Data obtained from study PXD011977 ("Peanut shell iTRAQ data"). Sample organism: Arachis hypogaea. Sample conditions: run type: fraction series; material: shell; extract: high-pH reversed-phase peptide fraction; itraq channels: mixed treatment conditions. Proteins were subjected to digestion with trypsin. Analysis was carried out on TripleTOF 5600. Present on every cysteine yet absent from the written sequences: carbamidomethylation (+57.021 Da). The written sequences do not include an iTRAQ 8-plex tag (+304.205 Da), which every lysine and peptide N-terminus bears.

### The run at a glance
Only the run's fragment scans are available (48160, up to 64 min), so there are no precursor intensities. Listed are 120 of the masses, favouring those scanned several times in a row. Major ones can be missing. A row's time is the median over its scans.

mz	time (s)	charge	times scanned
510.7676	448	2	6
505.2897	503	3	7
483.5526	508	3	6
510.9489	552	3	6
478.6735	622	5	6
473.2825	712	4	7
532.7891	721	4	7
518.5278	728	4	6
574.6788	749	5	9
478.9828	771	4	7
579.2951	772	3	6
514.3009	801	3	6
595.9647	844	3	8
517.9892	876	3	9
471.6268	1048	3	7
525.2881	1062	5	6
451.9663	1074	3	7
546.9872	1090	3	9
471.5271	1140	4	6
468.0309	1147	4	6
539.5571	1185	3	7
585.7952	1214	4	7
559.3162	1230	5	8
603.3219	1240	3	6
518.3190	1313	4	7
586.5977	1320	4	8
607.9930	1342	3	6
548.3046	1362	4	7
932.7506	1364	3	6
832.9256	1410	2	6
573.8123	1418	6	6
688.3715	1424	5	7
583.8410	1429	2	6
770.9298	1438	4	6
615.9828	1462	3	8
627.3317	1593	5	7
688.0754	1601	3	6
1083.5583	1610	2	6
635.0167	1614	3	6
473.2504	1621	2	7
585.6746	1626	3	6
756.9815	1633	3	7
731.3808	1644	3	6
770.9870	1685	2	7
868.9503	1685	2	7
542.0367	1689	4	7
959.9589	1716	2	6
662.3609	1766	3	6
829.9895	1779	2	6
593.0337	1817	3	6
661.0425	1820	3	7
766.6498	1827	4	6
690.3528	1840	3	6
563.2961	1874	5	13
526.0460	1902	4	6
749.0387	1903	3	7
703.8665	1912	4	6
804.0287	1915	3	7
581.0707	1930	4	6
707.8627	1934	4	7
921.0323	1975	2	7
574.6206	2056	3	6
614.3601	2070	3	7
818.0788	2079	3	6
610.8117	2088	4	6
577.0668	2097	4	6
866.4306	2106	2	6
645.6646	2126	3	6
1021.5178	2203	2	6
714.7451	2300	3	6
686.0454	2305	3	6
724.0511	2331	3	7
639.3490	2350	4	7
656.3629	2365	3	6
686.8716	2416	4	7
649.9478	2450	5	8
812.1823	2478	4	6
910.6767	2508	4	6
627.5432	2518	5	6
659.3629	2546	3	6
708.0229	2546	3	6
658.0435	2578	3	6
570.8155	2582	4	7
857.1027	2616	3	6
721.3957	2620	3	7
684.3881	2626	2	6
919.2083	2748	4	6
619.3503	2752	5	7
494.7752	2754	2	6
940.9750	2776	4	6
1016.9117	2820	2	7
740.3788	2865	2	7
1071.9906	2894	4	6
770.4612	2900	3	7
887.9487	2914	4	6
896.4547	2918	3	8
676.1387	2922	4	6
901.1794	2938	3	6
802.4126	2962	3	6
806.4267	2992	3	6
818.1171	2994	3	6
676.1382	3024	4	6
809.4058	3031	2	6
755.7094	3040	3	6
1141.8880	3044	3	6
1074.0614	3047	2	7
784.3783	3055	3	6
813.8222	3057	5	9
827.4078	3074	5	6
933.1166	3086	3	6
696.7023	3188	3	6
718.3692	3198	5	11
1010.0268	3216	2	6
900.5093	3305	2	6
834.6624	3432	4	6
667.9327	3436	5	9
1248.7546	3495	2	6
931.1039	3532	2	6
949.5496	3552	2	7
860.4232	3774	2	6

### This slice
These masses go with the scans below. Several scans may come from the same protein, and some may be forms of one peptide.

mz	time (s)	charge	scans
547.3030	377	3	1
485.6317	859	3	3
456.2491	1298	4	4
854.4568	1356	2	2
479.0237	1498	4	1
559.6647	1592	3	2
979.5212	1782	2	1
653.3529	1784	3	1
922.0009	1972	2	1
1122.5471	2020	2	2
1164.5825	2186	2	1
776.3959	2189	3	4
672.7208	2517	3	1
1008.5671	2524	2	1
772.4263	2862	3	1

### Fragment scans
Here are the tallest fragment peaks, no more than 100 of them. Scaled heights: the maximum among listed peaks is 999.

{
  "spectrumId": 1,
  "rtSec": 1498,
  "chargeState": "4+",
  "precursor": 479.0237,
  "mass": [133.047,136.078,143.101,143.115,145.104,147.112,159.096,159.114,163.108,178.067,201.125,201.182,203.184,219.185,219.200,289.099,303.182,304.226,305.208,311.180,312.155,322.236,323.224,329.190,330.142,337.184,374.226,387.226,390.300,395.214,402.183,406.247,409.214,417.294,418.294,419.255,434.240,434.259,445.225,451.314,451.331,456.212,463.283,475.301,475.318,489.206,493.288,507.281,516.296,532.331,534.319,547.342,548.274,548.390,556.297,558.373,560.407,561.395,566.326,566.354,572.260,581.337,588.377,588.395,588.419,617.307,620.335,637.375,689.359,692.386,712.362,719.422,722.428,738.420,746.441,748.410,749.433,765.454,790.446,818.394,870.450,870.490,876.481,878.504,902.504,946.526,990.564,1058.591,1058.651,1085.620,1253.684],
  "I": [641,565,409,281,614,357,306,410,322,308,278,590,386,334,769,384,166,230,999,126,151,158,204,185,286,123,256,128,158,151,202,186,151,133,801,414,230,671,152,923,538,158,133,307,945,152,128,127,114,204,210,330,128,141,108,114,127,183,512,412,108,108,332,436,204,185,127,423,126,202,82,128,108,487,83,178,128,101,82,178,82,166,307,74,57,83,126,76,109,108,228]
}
Best candidate: IGLCQLSVTADK (0.99)
Protein: CN hydrolase domain-containing protein (Ahy_B10g105925, A0A444X977)
Matched peaks:
  305.208 tag ion
  475.318 b2
  451.314 y1
  418.294 b1
  738.420 y4
  588.395 b3
  637.375 y3
  419.255 y5++
  566.354 y2
  876.481 b5
  748.410 y11++
  390.300 a1
  489.206 int. CQLS
  560.407 a3
  1058.591 b7-H2O

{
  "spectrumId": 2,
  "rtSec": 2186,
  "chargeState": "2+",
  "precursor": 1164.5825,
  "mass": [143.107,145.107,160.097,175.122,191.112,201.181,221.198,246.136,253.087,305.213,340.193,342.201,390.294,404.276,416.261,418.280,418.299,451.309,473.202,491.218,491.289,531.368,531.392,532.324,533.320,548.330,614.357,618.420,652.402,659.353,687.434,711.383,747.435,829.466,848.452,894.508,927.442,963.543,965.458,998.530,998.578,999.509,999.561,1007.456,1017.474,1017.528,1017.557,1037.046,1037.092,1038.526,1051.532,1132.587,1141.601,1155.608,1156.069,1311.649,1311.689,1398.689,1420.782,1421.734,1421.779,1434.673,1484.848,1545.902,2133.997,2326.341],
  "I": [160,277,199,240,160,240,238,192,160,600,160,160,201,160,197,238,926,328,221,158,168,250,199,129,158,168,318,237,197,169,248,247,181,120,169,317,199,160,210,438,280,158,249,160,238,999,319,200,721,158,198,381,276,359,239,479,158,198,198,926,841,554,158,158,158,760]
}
Best candidate: LLSEFSQSN(deam)STTNPTQLR (0.98)
Protein: Homogentisate 1,2-dioxygenase (Ahy_A03g014671, A0A445DYC4)
Matched peaks:
  1017.528 y9
  418.299 b1
  305.213 tag ion
  1434.673 y13
  1155.608 prec-H2O++
  614.357 y5
  894.508 b5
  711.383 y6-NH3
  175.122 y1
  1156.069 prec-NH3++
  618.420 b3
  390.294 a1
  1398.689 b10
  416.261 y3
  963.543 b6-H2O
  999.509 y9-H2O
  1311.689 b9
  829.466 y7

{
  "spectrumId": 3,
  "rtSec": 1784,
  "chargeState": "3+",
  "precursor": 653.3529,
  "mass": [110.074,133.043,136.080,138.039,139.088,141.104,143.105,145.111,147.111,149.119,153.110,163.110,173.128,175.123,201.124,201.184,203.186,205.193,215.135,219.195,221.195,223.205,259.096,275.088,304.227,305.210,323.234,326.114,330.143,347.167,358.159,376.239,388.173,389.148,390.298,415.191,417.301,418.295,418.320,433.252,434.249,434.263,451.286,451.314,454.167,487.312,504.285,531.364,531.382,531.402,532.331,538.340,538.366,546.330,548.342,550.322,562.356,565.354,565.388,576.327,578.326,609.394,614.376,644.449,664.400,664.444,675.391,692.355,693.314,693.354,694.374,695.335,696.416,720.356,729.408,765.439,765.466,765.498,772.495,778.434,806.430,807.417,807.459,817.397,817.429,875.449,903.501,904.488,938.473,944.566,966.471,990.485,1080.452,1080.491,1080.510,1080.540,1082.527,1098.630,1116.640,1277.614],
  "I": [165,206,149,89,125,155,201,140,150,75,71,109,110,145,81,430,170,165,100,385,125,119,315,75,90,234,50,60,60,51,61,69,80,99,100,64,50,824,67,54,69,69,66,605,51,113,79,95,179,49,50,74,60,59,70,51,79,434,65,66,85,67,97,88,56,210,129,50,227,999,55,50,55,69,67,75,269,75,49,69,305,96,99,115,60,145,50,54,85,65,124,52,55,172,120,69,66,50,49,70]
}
Best candidate: LCDLCNITVNK (0.99)
Protein: Serine hydroxymethyltransferase (Ahy_B03g061764, A0A444ZRW6)
Matched peaks:
  693.354 b3
  418.295 b1
  451.314 y1
  565.354 y2
  806.430 b4
  765.466 y4
  305.210 tag ion
  133.043 Imm-C(cam)
  966.471 b5
  1080.510 b6
  390.298 a1
  389.148 int. CDL
  938.473 a5
  578.326 b2
  548.342 y2-NH3
  1277.614 b8-NH3
  778.434 a4
  550.322 a2

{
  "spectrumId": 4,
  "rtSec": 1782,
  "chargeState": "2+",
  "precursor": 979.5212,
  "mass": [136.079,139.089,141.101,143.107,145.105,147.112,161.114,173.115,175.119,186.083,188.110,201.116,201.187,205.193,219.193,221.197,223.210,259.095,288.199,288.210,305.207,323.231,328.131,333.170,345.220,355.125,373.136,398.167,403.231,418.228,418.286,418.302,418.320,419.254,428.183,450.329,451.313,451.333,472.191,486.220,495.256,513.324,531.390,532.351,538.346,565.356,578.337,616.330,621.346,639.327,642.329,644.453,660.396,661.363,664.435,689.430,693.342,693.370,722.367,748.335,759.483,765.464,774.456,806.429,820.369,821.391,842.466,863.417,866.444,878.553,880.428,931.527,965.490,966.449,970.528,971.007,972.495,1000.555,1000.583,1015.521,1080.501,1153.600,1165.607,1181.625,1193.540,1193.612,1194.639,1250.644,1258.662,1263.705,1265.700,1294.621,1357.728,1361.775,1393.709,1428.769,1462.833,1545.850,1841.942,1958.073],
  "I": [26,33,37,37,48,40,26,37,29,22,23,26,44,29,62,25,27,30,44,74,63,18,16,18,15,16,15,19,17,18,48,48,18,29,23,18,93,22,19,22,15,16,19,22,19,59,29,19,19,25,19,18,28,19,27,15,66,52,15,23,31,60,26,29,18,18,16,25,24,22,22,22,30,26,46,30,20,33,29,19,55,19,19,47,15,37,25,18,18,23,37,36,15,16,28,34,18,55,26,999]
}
The same neutral mass as scan 3, in a different charge state and at about the same time. The peaks in common include scan 3's b1, b2, b3, b4, b6, y1, y2 and y4.
Best candidate: LCDLCNITVNK (0.99)
Protein: Serine hydroxymethyltransferase (Ahy_B03g061764, A0A444ZRW6)
Matched peaks:
  451.313 y1
  693.342 b3
  305.207 tag ion
  765.464 y4
  565.356 y2
  1080.501 b6
  418.302 b1
  970.528 prec-H2O++
  1265.700 y8
  1193.612 b7
  1294.621 b8
  971.007 prec-NH3++
  578.337 b2
  806.429 b4
  1393.709 b9
  664.435 y3
  966.449 b5
  878.553 y5

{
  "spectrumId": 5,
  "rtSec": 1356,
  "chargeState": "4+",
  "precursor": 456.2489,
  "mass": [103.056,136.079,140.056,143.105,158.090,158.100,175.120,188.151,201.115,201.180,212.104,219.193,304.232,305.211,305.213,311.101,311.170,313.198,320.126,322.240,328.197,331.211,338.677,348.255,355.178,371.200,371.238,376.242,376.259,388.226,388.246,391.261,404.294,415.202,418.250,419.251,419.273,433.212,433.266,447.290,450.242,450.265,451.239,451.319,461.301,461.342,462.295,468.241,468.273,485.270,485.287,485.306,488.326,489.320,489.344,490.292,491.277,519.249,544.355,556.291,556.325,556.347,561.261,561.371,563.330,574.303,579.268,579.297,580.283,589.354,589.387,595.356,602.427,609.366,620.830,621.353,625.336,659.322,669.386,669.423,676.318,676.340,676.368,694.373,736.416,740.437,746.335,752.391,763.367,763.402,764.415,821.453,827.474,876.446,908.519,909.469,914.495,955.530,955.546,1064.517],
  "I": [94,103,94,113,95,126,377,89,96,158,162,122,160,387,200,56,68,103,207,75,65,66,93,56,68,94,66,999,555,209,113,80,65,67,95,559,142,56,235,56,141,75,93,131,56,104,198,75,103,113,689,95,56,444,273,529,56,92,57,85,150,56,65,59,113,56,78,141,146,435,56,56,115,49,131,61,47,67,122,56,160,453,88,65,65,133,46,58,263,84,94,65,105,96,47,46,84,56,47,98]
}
Best candidate: NAVFGDSSALAPGGVR (0.99)
Protein: Serine hydroxymethyltransferase (Ahy_B03g061764, A0A444ZRW6)
Matched peaks:
  485.287 y5
  419.251 b1
  490.292 b2
  589.354 b3
  305.211 tag ion
  175.120 y1
  388.226 y4
  462.295 a2
  212.104 int. PGG
  556.325 y6
  740.437 y8
  827.474 y9
  313.198 y3-H2O
  1064.517 b8-H2O
  158.090 y1-NH3
  371.200 y4-NH3
  914.495 y10
  391.261 a1
  311.170 int. PGGV
  331.211 y3
  736.416 b4
  561.371 a3

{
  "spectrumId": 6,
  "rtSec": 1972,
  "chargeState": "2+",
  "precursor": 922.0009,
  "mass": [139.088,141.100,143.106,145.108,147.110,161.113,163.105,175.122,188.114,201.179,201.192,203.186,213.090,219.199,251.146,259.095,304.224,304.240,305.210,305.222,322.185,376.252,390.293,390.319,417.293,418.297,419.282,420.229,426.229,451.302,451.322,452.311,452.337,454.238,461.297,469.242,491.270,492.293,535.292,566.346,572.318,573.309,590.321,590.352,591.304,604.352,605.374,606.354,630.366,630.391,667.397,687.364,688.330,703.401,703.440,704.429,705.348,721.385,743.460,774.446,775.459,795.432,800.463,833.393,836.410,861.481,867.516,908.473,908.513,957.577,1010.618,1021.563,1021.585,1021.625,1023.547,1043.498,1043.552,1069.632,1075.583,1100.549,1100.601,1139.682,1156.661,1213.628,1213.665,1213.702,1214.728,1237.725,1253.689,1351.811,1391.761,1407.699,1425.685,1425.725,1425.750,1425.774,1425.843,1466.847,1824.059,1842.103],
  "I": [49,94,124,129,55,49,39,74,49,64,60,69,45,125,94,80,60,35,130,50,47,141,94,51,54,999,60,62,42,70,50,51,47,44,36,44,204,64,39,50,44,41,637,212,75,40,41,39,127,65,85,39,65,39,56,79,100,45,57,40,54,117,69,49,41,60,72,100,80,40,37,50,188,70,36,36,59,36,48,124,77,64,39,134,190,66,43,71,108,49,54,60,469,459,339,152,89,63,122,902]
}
Best candidate: LPDLGPIGAN(deam)GLASSR (0.98)
Protein: Homogentisate 1,2-dioxygenase (Ahy_A03g014671, A0A445DYC4)
Matched peaks:
  418.297 b1
  590.321 y6
  1425.725 y15
  1213.665 y13
  305.210 tag ion
  630.366 b3
  1100.549 y12
  1253.689 b10
  705.348 y7
  175.122 y1
  688.330 y7-NH3
  1407.699 y15-H2O
  1043.552 y11
  743.460 b4
  572.318 y6-H2O
  573.309 y6-NH3
  1010.618 b7

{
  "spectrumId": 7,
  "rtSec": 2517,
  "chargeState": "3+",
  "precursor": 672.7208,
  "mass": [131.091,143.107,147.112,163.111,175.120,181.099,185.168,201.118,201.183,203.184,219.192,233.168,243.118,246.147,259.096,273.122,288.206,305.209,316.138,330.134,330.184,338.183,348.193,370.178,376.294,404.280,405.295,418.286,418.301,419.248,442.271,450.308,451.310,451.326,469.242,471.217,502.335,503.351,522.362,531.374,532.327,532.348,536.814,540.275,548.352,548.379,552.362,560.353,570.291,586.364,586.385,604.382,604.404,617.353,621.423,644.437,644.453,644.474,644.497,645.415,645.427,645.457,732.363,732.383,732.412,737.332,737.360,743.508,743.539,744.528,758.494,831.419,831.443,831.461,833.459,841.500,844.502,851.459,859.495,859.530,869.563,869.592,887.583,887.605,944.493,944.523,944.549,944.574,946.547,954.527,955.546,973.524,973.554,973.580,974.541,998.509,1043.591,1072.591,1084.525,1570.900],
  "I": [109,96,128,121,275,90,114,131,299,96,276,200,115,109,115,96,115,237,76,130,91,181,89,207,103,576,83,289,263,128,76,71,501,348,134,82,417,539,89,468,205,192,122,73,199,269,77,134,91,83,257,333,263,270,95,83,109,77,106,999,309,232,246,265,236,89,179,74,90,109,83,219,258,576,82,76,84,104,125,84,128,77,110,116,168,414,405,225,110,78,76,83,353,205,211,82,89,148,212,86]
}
Best candidate: VVTPTGNVLVDDLTLR (0.99)
Protein: ABC transporter D family member (Ahy_B10g101985, A0A444X104)
Matched peaks:
  404.280 b1
  831.461 y7
  503.351 b2
  502.335 y4
  944.549 y8
  973.554 b7
  175.120 y1
  617.353 y5
  732.383 y6
  604.404 b3
  586.385 b3-H2O
  469.242 int. PTGNV
  288.206 y2
  273.122 int. TGN
  1043.591 y9
  859.530 b6
  841.500 b6-H2O
  955.546 b7-H2O

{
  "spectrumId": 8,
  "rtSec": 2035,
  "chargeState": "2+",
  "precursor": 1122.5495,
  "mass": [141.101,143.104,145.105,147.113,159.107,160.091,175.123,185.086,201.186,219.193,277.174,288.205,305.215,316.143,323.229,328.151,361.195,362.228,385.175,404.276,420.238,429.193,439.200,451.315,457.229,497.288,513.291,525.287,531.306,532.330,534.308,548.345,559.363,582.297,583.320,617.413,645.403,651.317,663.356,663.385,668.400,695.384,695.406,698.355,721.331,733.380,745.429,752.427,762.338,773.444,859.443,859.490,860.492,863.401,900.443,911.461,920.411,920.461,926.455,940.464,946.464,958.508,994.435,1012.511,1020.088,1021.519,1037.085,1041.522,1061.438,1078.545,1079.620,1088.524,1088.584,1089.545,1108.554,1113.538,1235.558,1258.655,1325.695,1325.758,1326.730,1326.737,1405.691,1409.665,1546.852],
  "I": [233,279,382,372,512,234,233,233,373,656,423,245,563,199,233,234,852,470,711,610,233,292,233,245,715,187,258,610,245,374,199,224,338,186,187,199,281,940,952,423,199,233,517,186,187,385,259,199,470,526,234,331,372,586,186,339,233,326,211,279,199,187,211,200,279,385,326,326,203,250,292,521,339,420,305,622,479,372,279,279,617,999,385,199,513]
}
Best candidate: GYGIGSTTDGGDNWALSLR (0.90)
Protein: Protein kinase domain-containing protein (Ahy_B06g085130, A0A444YTK6)
Matched peaks:
  1113.538 prec-H2O++
  525.287 b2
  305.215 tag ion
  695.406 b4
  362.228 b1
  1405.691 y13
  559.363 y5
  859.490 y7
  745.429 y6
  288.205 y2
  752.427 b5

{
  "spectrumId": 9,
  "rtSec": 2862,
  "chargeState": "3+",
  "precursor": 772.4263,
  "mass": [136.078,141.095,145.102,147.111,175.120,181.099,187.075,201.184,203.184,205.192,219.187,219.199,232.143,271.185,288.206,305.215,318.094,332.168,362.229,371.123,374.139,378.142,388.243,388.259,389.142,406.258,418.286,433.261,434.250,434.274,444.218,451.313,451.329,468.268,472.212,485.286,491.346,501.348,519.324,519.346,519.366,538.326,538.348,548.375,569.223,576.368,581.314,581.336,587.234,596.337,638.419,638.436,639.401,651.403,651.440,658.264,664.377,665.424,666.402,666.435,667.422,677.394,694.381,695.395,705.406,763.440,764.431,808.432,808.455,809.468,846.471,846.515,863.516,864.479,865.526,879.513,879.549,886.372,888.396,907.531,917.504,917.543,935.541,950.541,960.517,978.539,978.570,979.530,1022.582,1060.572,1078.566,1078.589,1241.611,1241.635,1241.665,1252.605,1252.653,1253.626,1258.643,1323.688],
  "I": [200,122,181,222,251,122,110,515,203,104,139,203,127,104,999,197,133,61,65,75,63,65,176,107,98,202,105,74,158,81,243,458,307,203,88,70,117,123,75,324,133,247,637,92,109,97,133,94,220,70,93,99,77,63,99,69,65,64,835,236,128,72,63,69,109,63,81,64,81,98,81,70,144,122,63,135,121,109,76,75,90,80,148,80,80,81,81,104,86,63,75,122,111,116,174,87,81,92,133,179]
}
Best candidate: TLFPTASDDALDLLSK (0.99)
Protein: Protein kinase domain-containing protein (Ahy_A03g010754, A0A445DND9)
Matched peaks:
  666.402 b3
  538.348 y2
  451.313 y1
  519.346 b2
  587.234 int. PTASDD
  406.258 b1
  305.215 tag ion
  1323.688 b10
  935.541 b6
  318.094 int. SDD
  879.549 y5
  491.346 a2
  651.440 y3
  581.336 y8-NH3++
  638.419 a3
  1022.582 b7
  1252.653 b9
  917.543 b6-H2O
  846.515 b5-H2O

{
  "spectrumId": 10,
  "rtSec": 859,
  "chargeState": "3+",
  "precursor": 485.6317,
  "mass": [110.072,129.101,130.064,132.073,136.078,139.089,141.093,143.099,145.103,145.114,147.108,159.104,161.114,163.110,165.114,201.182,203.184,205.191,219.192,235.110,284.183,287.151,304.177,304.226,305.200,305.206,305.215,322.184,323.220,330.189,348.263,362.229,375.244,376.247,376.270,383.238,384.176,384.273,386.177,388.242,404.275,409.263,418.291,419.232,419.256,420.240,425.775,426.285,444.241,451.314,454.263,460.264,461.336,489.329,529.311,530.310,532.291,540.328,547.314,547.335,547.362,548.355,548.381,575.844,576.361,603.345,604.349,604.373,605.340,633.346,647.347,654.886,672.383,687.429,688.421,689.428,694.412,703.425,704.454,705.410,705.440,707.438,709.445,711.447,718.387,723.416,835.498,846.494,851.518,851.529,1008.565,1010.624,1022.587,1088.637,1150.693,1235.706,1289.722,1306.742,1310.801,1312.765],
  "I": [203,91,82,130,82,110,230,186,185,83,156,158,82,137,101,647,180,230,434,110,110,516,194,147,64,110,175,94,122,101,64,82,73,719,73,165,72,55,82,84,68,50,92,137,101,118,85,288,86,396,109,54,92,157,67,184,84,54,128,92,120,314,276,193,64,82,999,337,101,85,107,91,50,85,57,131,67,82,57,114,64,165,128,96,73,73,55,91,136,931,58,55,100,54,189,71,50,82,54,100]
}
Best candidate: ALDFRPK (0.90)
Protein: Serine hydroxymethyltransferase (Ahy_B03g061764, A0A444ZRW6)
Matched peaks:
  604.349 b3
  851.529 y4
  376.247 b1
  451.314 y1
  489.329 b2
  454.263 b5++
  461.336 a2
  687.429 y3-NH3
  576.361 a3
  704.454 y3
  540.328 y6++

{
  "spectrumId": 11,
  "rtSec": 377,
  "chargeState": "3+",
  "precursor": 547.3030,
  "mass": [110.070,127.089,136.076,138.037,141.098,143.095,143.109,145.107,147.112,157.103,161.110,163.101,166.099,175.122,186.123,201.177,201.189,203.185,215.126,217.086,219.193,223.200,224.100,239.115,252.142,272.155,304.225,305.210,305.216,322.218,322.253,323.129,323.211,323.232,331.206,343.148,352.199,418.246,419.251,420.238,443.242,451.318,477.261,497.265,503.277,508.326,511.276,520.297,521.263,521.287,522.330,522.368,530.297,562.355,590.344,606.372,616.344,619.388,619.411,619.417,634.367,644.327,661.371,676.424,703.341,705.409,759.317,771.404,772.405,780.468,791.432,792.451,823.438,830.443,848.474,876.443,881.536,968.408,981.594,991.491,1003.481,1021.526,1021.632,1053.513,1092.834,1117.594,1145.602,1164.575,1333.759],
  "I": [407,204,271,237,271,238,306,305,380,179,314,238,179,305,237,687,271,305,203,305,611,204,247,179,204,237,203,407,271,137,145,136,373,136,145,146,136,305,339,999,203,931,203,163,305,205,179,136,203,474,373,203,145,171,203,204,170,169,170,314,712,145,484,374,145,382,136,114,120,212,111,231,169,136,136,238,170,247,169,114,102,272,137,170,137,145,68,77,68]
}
Best candidate: DTIASGDGPAK (0.99)
Protein: Uncharacterized protein (Ahy_B03g064616, A0A444ZZY8)
Matched peaks:
  420.238 b1
  451.318 y1
  634.367 b3
  521.287 b2
  305.210 tag ion
  705.409 b4
  676.424 y4
  503.277 b2-H2O
  1021.526 b8
  792.451 b5
  606.372 a3
  619.411 y3
  848.474 y6
  1003.481 b8-H2O

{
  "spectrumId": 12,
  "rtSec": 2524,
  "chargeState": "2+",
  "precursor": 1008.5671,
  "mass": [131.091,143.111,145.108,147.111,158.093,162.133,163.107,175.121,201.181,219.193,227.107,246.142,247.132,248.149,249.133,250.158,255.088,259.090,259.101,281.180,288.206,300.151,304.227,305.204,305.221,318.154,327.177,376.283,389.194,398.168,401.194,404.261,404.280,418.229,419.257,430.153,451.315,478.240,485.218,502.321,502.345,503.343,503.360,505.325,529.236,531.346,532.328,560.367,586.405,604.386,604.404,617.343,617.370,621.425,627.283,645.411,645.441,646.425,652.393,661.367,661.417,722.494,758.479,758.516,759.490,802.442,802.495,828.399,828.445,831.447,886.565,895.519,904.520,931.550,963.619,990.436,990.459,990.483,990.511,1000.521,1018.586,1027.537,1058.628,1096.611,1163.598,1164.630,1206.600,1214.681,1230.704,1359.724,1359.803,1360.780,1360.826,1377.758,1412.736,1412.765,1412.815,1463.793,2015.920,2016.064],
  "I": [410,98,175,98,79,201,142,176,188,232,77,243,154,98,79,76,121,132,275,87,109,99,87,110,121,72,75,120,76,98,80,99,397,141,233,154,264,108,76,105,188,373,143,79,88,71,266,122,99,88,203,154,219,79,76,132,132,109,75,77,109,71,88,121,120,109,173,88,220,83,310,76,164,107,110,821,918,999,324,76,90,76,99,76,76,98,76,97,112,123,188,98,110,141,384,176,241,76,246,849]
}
The same neutral mass as scan 7, at another charge and at about the same time. Recurring here: scan 7's b1, b2, b3, y1, y2, y4 and y7.
Best candidate: VVTPTGNVLVDDLTLR (0.90)
Protein: ABC transporter D family member (Ahy_B10g101985, A0A444X104)
Matched peaks:
  404.280 b1
  503.343 b2
  617.370 y5
  604.404 b3
  502.345 y4
  175.121 y1
  1412.765 y13
  802.495 b5
  376.283 a1
  288.206 y2
  1214.681 y11
  831.447 y7
  158.093 y1-NH3

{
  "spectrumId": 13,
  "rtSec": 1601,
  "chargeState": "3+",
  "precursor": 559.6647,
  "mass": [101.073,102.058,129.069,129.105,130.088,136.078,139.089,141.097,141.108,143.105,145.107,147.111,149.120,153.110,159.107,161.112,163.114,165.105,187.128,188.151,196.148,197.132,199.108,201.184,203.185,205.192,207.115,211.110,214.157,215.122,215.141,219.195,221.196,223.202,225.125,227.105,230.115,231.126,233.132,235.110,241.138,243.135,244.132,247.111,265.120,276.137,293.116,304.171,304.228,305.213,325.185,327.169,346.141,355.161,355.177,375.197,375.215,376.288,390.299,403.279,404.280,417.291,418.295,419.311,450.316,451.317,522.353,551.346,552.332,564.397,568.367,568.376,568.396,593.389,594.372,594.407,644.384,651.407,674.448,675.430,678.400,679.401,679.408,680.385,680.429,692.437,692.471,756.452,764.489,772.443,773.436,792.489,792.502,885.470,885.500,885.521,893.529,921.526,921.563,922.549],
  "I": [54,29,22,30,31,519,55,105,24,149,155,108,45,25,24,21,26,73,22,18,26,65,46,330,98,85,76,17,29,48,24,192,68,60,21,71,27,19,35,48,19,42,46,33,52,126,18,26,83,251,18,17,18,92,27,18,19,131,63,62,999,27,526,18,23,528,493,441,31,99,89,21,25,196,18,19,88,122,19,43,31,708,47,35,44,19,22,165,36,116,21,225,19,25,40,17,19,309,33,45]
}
Best candidate: VFQIEYAAK (0.99)
Protein: Proteasome subunit alpha type (Ahy_A10g047187, A0A445B1X8)
Matched peaks:
  404.280 b1
  451.317 y1
  136.078 Imm-Y
  522.353 y2
  551.346 b2
  921.526 b5
  305.213 tag ion
  792.489 b4
  593.389 y3
  756.452 y4
  376.288 a1
  651.407 a3
  679.408 b3
  243.135 int. IE
  885.500 y5

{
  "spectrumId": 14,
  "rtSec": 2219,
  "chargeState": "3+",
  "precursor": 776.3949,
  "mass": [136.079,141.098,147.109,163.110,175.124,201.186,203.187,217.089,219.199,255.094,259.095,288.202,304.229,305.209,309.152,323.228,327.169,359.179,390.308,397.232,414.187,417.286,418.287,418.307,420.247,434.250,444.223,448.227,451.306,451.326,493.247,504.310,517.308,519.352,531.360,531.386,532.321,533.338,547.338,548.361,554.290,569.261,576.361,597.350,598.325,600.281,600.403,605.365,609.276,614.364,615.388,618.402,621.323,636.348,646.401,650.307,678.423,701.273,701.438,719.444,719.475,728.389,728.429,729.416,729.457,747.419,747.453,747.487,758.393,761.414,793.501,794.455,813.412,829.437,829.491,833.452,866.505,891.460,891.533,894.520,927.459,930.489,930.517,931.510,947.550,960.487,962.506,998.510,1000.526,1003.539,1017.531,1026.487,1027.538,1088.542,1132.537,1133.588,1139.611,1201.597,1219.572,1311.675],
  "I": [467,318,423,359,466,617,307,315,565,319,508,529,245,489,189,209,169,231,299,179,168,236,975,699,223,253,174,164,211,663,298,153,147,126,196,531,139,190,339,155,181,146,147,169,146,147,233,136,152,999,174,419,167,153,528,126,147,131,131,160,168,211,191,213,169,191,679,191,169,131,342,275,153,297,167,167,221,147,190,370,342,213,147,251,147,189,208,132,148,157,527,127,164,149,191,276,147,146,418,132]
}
Compared with scan 2, the neutral mass is about 0.99 Da lighter. The peaks in common include that scan's b5, y5 and y9.
Best candidate: LLSEFSQSNSTTNPTQLR (0.99)
Protein: Homogentisate 1,2-dioxygenase (Ahy_A03g014671, A0A445DYC4)
Matched peaks:
  614.364 y5
  747.453 b4
  531.386 b2
  288.202 y2
  1017.531 y9
  305.209 tag ion
  618.402 b3
  894.520 b5
  390.308 a1
  829.437 y7
  600.403 b3-H2O
  930.489 y8
  729.457 b4-H2O
  517.308 y4
  1201.597 y11-NH3

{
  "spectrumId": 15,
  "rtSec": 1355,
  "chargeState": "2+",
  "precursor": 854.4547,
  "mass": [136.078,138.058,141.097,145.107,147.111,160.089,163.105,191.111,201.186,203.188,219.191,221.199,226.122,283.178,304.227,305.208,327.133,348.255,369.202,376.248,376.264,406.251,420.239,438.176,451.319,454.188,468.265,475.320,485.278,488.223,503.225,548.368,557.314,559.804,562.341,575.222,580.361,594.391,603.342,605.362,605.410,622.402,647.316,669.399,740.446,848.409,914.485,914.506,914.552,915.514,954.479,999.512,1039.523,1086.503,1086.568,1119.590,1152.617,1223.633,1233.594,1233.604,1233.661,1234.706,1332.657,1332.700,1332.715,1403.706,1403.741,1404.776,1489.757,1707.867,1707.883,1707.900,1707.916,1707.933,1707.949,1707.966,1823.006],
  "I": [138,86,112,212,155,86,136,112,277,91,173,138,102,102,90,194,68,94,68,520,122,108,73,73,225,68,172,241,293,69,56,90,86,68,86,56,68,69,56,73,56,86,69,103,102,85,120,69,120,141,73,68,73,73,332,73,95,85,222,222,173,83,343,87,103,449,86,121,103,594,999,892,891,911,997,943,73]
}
Against scan 5, this peptide measures about 114.07 Da lighter. Recurring here: that scan's y5, y8 and y10.
Best candidate: AVFGDSSALAPGGVR (0.99)
Protein: Serine hydroxymethyltransferase (Ahy_B03g061764, A0A444ZRW6)
Matched peaks:
  1707.933 prec
  376.248 b1
  1086.568 y12
  485.278 y5
  475.320 b2
  1233.604 y13
  468.265 y5-NH3
  669.399 y7
  740.446 y8
  1152.617 b9
  348.255 a1
  1332.700 y14
  1223.633 b10
  1039.523 b8
  594.391 a3
  914.506 y10

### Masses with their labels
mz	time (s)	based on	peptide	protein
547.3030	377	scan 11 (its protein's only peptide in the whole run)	DTIASGDGPAK	Uncharacterized protein (A0A444ZZY8) (rests on one peptide)
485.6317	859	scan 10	ALDFRPK	Serine hydroxymethyltransferase (A0A444ZRW6)
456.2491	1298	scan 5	NAVFGDSSALAPGGVR	Serine hydroxymethyltransferase (A0A444ZRW6)
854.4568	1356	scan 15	AVFGDSSALAPGGVR	Serine hydroxymethyltransferase (A0A444ZRW6)
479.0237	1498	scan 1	IGLCQLSVTADK	CN hydrolase domain-containing protein (A0A444X977)
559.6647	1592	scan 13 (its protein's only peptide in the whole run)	VFQIEYAAK	Proteasome subunit alpha type (A0A445B1X8) (rests on one peptide)
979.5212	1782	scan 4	LCDLCNITVNK	Serine hydroxymethyltransferase (A0A444ZRW6)
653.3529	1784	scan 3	LCDLCNITVNK	Serine hydroxymethyltransferase (A0A444ZRW6)
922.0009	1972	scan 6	LPDLGPIGAN(deam)GLASSR	Homogentisate 1,2-dioxygenase (A0A445DYC4)
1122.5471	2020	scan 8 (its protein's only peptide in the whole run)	GYGIGSTTDGGDNWALSLR	Protein kinase domain-containing protein (A0A444YTK6) (rests on one peptide)
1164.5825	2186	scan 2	LLSEFSQSN(deam)STTNPTQLR	Homogentisate 1,2-dioxygenase (A0A445DYC4)
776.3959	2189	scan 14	LLSEFSQSNSTTNPTQLR	Homogentisate 1,2-dioxygenase (A0A445DYC4)
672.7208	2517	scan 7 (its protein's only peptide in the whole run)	VVTPTGNVLVDDLTLR	ABC transporter D family member (A0A444X104) (rests on one peptide)
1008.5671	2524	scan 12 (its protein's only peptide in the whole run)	VVTPTGNVLVDDLTLR	ABC transporter D family member (A0A444X104) (rests on one peptide)
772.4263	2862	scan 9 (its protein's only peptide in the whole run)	TLFPTASDDALDLLSK	Protein kinase domain-containing protein (A0A445DND9) (rests on one peptide)

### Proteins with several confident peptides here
- Scans 2, 6 and 14: 2 peptides of Homogentisate 1,2-dioxygenase (Ahy_A03g014671, A0A445DYC4). These scans cover residues 87-104 and 216-231 of its 453 residues.
- Scans 3, 4, 5, 10 and 15: 4 peptides of Serine hydroxymethyltransferase (Ahy_B03g061764, A0A444ZRW6). These scans cover residues 177-183 and 366-392 of its 474 residues.